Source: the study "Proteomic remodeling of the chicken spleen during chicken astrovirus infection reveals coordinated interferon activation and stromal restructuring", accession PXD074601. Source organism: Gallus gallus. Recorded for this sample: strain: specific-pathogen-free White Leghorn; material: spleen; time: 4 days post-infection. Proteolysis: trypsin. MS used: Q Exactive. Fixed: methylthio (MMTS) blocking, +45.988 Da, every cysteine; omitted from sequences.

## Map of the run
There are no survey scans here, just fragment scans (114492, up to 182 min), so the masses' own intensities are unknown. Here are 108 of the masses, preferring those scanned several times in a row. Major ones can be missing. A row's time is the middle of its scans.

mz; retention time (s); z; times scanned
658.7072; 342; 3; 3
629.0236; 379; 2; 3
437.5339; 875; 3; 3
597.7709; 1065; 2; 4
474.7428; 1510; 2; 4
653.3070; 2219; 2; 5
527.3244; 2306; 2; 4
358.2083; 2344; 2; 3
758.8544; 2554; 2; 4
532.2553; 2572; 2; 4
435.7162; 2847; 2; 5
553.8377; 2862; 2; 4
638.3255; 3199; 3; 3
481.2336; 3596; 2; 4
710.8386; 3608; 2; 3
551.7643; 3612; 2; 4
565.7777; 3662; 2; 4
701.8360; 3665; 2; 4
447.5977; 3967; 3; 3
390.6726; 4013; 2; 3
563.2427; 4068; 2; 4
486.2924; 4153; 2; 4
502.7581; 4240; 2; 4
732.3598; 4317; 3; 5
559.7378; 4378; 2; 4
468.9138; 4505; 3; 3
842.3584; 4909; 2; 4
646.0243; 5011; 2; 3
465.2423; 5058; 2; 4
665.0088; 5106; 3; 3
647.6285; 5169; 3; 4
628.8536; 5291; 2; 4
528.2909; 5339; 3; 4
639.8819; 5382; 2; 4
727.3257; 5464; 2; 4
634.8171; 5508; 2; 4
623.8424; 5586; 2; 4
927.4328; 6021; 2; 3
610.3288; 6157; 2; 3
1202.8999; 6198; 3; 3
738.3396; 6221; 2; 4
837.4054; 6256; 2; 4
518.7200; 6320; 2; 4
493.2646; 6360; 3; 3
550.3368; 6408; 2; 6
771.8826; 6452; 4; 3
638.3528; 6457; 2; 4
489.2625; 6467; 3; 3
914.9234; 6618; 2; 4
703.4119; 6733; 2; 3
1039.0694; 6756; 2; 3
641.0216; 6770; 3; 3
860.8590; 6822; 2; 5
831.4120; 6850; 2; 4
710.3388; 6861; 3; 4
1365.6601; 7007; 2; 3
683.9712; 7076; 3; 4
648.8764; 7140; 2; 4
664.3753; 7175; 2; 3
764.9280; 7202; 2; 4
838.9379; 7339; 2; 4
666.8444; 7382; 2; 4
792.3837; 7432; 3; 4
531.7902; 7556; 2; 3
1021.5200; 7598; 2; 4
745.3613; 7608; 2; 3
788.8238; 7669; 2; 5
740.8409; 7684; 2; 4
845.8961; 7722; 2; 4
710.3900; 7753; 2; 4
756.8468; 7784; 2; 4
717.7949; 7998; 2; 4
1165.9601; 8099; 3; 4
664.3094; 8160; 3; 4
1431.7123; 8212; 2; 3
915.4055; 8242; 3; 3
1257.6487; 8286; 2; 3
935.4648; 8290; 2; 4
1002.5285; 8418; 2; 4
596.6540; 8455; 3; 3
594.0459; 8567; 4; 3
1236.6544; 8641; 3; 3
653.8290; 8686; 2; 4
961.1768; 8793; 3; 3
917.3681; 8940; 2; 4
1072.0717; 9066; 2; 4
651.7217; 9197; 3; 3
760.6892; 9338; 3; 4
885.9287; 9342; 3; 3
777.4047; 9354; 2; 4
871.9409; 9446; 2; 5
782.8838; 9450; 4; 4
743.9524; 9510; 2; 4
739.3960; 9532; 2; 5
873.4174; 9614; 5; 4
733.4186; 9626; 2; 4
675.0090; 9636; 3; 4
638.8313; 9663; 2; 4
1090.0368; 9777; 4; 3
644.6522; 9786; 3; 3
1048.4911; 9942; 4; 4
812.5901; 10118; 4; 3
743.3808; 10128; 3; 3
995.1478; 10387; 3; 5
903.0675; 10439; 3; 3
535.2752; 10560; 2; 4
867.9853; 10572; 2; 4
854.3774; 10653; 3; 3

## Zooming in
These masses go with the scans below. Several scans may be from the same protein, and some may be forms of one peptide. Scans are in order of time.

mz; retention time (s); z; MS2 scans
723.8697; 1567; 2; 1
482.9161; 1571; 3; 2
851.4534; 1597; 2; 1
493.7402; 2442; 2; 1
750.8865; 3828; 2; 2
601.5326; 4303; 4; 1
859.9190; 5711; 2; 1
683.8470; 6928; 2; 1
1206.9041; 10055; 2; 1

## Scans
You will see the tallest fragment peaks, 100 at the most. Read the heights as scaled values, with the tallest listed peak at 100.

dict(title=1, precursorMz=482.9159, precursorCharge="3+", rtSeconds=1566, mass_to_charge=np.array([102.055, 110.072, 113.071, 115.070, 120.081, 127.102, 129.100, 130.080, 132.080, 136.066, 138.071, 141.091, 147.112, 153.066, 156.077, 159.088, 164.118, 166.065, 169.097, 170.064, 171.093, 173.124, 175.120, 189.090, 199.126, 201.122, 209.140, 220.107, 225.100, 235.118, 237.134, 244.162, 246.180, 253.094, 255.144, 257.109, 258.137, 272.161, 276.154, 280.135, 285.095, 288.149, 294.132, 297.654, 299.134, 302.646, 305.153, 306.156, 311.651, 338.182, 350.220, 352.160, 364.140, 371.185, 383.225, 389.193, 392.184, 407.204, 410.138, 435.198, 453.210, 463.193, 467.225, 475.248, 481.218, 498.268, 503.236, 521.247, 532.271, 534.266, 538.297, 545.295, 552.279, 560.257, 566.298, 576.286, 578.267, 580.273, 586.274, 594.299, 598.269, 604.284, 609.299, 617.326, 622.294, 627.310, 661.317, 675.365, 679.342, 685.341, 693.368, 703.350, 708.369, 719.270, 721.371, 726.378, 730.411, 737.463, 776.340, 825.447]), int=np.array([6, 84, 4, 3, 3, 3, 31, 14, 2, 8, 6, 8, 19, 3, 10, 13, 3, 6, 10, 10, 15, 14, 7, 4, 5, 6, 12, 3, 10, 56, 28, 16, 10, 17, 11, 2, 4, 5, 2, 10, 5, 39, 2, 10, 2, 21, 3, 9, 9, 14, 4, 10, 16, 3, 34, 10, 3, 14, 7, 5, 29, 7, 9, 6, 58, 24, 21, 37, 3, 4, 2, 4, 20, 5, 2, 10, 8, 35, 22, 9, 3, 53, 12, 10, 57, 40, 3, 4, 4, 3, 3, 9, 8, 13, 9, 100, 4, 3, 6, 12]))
Interpreted peaks: 147.112 is y1 +K; 246.180 is y2 +V; 498.268 is y4 +DH; 627.310 is y5 +E; 726.378 is y6 +V; 825.447 is y7 +V; 235.118 is b2 +HP; 306.156 is b3 +A; 407.204 is b4 +T; 521.247 is b5 +N; 622.294 is b6 +T; 311.651 is b6 2+; 609.299 is y5-H2O; 305.153 is y5-H2O 2+; 708.369 is y6-H2O; 288.149 is b3-H2O; 389.193 is b4-H2O; 503.236 is b5-H2O; 604.284 is b6-H2O; 302.646 is b6-H2O 2+; 703.350 is b7-H2O; 594.299 is a6; 169.097 is internal PA; 201.122 is internal TV; 209.140 is internal HV-CO; 225.100 is internal DH-CO; 237.134 is internal HV; 253.094 is internal DH; 352.160 is internal DHV; 102.055 is imm(E); 110.072 is imm(H)
Candidate: HPATNTVVEDHVK (0.99)

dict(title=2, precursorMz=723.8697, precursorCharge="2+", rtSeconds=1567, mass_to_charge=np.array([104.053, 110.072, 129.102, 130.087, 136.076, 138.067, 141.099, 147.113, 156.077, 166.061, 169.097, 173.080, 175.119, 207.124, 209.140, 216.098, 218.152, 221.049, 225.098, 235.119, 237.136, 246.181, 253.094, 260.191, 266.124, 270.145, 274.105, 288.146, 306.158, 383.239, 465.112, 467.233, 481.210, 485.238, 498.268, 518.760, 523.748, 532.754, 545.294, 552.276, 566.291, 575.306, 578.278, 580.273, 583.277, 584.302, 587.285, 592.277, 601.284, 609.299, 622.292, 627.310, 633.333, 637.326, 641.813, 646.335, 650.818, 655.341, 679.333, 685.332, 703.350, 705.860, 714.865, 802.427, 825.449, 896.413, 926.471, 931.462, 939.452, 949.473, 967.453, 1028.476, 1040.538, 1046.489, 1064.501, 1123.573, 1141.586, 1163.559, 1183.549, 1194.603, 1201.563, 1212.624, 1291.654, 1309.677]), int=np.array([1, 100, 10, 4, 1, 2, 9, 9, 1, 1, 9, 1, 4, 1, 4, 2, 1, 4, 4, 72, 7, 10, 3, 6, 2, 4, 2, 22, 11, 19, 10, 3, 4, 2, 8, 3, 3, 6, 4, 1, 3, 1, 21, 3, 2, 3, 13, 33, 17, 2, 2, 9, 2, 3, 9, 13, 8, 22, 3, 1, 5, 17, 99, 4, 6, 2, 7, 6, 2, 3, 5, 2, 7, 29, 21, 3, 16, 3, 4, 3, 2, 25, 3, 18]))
The same neutral mass as scan 1, at another charge and at about the same time. The peaks in common include scan 1's b2, b3, b6, y1, y2, y4, y5 and y7.
Interpreted peaks: 147.113 is y1 +K; 246.181 is y2 +V; 383.239 is y3 +H; 498.268 is y4 +D; 627.310 is y5 +E; 825.449 is y7 +VV; 1040.538 is y9 +NT; 1141.586 is y10 +T; 1212.624 is y11 +A; 1309.677 is y12 +P; 655.341 is y12 2+; 235.119 is b2 +HP; 306.158 is b3 +A; 622.292 is b6 +TNT; 949.473 is b9 +VVE; 1064.501 is b10 +D; 532.754 is b10 2+; 1201.563 is b11 +H; 601.284 is b11 2+; 650.818 is b12 2+ +V; 129.102 is y1-H2O; 130.087 is y1-NH3; 609.299 is y5-H2O; 1123.573 is y10-H2O; 1194.603 is y11-H2O; 1291.654 is y12-H2O; 646.335 is y12-H2O 2+; 288.146 is b3-H2O; 703.350 is b7-H2O; 802.427 is b8-H2O; 931.462 is b9-H2O; 1046.489 is b10-H2O; 523.748 is b10-H2O 2+; 1183.549 is b11-H2O; 592.277 is b11-H2O 2+; 641.813 is b12-H2O 2+; 207.124 is a2; 714.865 is prec-H2O 2+; 169.097 is internal PA; 209.140 is internal HV-CO; 216.098 is internal TN; 225.098 is internal DH-CO; 237.136 is internal HV; 253.094 is internal DH; 270.145 is internal PAT; 485.238 is internal PATNT; 584.302 is internal PATNTV; 110.072 is imm(H)
Candidate: HPATNTVVEDHVK (0.99)

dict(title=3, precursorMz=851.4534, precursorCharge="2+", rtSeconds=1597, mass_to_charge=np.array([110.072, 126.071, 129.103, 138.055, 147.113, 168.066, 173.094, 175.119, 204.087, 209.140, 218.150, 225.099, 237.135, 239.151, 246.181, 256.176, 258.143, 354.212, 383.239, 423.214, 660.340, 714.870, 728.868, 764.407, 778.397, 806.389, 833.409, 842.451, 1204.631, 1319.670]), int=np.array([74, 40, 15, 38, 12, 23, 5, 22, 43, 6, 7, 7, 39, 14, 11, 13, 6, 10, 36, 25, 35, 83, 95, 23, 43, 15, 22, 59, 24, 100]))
Against scan 2, this peptide measures about 255.17 Da heavier. Shared peaks include scan 2's y1, y2 and y3. Moved by the same mass, divided by the ion's charge: scan 2's b9 to 1204.631 (b11 here), b10 to 1319.670 (b12 here), b10 2+ to 660.340 (b12 2+ here), b11 2+ to 728.868 (b13 2+ here), b12 2+ to 778.397 (b14 2+ here).
Interpreted peaks: 147.113 is y1 +K; 246.181 is y2 +V; 383.239 is y3 +H; 256.176 is b2 +VR; 1204.631 is b11; 1319.670 is b12 +D; 660.340 is b12 2+; 728.868 is b13 2+ +H; 778.397 is b14 2+ +V; 129.103 is y1-H2O; 714.870 is y13-H2O 2+; 239.151 is b2-NH3; 842.451 is prec-H2O 2+; 173.094 is internal AT; 209.140 is internal HV-CO; 237.135 is internal HV; 110.072 is imm(H)
Candidate: VRHPATNTVVEDHVK (0.80)

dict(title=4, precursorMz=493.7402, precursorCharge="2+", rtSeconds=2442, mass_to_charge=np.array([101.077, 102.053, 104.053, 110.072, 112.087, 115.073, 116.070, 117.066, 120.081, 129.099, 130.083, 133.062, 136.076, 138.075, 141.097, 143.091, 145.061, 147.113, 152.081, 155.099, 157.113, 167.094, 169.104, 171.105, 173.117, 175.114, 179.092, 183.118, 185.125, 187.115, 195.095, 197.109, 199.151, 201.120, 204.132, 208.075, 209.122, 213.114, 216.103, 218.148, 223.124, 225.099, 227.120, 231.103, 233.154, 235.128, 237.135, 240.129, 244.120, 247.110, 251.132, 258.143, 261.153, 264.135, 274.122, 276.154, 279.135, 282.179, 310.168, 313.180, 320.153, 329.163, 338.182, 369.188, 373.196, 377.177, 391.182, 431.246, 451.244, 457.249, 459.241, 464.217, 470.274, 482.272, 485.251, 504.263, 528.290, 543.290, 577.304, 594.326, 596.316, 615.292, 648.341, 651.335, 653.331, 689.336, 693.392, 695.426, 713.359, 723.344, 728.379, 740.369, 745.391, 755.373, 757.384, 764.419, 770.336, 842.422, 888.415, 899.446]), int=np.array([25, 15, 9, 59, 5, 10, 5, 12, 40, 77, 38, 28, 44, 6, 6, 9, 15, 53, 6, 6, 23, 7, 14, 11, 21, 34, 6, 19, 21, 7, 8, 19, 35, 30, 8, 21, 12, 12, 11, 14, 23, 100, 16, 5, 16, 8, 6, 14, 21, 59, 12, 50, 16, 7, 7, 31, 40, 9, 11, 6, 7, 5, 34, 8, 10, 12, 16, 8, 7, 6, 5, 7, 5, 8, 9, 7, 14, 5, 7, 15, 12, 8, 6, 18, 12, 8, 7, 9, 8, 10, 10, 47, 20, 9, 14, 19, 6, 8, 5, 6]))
Interpreted peaks: 247.110 is y2 +PM; 615.292 is y5 +RPD; 728.379 is y6 +L; 842.422 is y7 +N; 899.446 is y8 +G; 145.061 is b2 +SG; 528.290 is b5 +NLR; 313.180 is b6 2+ +P; 740.369 is b7 +D; 723.344 is b7-NH3; 117.066 is a2; 104.053 is imm(M); 112.087 is imm(R-NH3)
Candidate: SGNLRPDPM (0.90)

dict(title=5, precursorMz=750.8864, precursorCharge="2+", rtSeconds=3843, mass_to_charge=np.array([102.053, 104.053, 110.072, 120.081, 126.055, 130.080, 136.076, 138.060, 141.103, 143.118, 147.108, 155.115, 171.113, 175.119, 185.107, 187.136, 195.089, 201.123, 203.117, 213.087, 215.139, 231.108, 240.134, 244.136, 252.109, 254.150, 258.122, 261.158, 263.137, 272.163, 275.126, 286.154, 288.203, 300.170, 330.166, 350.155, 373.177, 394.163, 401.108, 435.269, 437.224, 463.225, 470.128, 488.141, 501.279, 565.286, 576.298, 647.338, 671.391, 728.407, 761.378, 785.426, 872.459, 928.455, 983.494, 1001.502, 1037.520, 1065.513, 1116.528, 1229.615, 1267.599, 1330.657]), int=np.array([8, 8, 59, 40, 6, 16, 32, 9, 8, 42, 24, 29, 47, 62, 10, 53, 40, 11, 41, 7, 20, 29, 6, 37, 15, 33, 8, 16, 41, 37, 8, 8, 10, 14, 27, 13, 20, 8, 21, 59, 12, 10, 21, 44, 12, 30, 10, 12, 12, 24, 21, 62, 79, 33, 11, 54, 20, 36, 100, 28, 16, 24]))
Interpreted peaks: 175.119 is y1 +R; 501.279 is y4 +QTP; 671.391 is y6 +GL; 728.407 is y7 +G; 785.426 is y8 +G; 872.459 is y9 +S; 1001.502 is y10 +E; 1116.528 is y11 +D; 1330.657 is y13 +TL; 171.113 is b2 +AV; 272.163 is b3 +T; 983.494 is y10-H2O; 254.150 is b3-H2O; 143.118 is a2; 330.166 is internal TLD
Candidate: AVTLDESGGGLQTPR (0.99)

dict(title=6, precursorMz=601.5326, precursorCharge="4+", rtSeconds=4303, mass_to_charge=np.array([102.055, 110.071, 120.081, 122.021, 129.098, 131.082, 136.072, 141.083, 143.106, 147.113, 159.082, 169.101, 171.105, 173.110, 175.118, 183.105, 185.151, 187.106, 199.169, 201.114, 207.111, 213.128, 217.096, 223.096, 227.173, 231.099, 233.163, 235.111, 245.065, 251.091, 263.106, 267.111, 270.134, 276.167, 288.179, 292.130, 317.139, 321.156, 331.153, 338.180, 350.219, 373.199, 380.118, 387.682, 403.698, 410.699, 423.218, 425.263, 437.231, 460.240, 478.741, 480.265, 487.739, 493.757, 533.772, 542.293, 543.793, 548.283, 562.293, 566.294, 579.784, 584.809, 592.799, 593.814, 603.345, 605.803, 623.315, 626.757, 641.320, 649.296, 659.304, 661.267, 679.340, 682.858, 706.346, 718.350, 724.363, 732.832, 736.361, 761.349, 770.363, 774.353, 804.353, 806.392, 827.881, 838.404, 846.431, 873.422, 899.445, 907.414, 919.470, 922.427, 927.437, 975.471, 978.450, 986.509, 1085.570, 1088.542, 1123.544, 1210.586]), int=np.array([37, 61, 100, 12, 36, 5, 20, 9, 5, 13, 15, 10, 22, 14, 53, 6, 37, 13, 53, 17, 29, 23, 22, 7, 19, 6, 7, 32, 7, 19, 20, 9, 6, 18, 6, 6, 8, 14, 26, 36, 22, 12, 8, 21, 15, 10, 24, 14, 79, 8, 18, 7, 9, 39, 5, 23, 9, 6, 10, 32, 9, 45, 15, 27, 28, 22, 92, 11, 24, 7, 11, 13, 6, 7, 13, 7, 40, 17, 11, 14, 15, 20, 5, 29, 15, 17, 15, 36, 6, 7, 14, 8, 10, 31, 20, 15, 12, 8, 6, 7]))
Interpreted peaks: 175.118 is y1 +R; 338.180 is y2 +Y; 566.294 is y4 +EV; 623.315 is y5 +G; 724.363 is y6 +T; 838.404 is y7 +N; 350.219 is b3 +VLH; 679.340 is b6 +EAE; 736.361 is b7 +G; 873.422 is b8 +H; 986.509 is b9 +I; 493.757 is b9 2+; 1085.570 is b10 +V; 593.814 is b11 2+ +T; 732.832 is b13 2+ +CE; 321.156 is y2-NH3; 548.283 is y4-H2O; 706.346 is y6-H2O; 410.699 is y7-H2O 2+; 922.427 is y8-NH3; 718.350 is b7-H2O; 584.809 is b11-H2O 2+; 659.304 is b12-H2O 2+; 774.353 is b14-H2O 2+; 102.055 is imm(E); 110.071 is imm(H)
Candidate: VLHEAEGHIVTCETNTGEVYR (0.99)

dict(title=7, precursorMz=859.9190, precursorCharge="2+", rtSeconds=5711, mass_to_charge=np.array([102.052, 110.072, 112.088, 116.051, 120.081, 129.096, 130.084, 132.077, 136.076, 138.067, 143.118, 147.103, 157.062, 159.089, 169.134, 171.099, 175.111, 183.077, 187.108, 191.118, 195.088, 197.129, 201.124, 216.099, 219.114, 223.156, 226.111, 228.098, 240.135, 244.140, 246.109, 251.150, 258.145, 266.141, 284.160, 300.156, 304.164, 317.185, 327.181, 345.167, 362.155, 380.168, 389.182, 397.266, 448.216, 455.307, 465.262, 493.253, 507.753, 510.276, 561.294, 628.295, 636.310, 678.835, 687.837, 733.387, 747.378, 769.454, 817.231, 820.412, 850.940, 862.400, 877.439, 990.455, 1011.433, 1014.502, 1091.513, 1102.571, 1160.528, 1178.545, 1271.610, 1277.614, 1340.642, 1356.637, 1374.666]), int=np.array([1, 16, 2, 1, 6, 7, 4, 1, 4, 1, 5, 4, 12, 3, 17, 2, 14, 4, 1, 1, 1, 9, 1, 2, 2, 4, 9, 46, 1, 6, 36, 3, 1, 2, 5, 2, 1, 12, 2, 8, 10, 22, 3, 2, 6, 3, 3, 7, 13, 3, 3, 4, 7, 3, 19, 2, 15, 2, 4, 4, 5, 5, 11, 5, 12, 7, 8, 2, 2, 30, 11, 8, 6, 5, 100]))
Interpreted peaks: 304.164 is y2 +ER; 448.216 is y4 +SG; 747.378 is y6 +WL; 862.400 is y7 +D; 1091.513 is y9 +TQ; 1178.545 is y10 +S; 1277.614 is y11 +V; 1374.666 is y12 +P; 687.837 is y12 2+; 246.109 is b3 +SSA; 1160.528 is y10-H2O; 678.835 is y12-H2O 2+; 157.062 is b2-H2O; 228.098 is b3-H2O; 1340.642 is b13-H2O; 169.134 is internal VP-CO; 187.108 is internal VS; 197.129 is internal VP; 201.124 is internal LS; 240.135 is internal SAV-H2O; 258.145 is internal SAV; 284.160 is internal PVS; 628.295 is internal PVSTQD; 112.088 is imm(R-NH3)
Candidate: SSAVPVSTQDWLSGER (0.99)

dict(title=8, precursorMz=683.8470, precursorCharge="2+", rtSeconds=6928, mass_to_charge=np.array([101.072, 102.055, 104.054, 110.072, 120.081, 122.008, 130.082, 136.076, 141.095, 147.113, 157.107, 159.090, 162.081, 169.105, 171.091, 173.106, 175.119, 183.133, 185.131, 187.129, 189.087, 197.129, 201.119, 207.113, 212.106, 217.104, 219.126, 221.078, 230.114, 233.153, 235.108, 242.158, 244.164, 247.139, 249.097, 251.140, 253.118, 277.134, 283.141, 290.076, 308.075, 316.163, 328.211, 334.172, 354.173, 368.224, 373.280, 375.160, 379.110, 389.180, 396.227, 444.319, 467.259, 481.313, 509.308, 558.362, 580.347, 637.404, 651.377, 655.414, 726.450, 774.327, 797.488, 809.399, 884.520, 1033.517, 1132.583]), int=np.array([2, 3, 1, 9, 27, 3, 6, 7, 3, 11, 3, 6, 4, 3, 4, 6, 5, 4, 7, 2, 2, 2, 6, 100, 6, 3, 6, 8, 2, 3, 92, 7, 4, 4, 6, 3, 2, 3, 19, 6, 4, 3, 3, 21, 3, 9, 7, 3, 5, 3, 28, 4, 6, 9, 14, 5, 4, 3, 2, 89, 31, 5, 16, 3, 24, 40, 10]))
Interpreted peaks: 147.113 is y1 +K; 373.280 is y3 +LL; 444.319 is y4 +A; 558.362 is y6 +GG; 655.414 is y7 +P; 328.211 is y7 2+; 726.450 is y8 +A; 797.488 is y9 +A; 884.520 is y10 +S; 1033.517 is y11 +C; 1132.583 is y12 +V; 235.108 is b2 +SF; 334.172 is b3 +V; 316.163 is b3-H2O; 207.113 is a2; 230.114 is internal SAA; 283.141 is internal APGG; 308.075 is internal CSA; 379.110 is internal CSAA; 396.227 is internal PGGAL; 509.308 is internal PGGALL; 120.081 is imm(F)
Candidate: SFVCSAAPGGALLK (0.99)

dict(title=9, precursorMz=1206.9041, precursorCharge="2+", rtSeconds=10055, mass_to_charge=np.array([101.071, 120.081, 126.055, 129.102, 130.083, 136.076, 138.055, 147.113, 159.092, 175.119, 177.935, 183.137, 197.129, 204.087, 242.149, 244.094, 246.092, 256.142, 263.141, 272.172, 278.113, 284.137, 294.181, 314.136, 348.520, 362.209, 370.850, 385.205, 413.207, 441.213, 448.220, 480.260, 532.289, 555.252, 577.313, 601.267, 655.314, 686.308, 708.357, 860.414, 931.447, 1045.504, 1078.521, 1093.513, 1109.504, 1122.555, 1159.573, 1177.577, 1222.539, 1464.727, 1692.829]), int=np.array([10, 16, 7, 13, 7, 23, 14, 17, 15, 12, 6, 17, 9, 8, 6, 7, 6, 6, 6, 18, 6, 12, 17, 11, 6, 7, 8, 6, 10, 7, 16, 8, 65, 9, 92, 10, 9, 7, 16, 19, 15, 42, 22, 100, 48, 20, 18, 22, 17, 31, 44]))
Interpreted peaks: no assignments
Candidate: none found

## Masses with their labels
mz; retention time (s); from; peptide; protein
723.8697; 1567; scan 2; HPATNTVVEDHVK; Ig-like domain-containing protein (A0A8V0XLK0)
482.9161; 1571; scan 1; HPATNTVVEDHVK; Ig-like domain-containing protein (A0A8V0XLK0)
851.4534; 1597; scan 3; VRHPATNTVVEDHVK (uncertain); Ig-like domain-containing protein (A0A8V0XLK0), if the peptide is right
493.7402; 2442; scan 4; SGNLRPDPM; Ig-like domain-containing protein (A0A8V0XLK0)
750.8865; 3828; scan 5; AVTLDESGGGLQTPR; Ig-like domain-containing protein (A0A8V0XLK0)
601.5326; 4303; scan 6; VLHEAEGHIVTCETNTGEVYR; SNRPD3
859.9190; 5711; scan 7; SSAVPVSTQDWLSGER; Ig-like domain-containing protein (A0A8V0XLK0)
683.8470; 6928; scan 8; SFVCSAAPGGALLK; Ig-like domain-containing protein (A0A8V0XLK0)
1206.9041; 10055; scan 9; unknown; -

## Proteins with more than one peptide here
- Scans 1, 2, 4, 5, 7 and 8: 5 peptides of Ig-like domain-containing protein (A0A8V0XLK0). These scans cover residues 20-34, 213-226, 326-338, 392-400 and 413-428 of its 568 residues. Scan 3 may belong here too.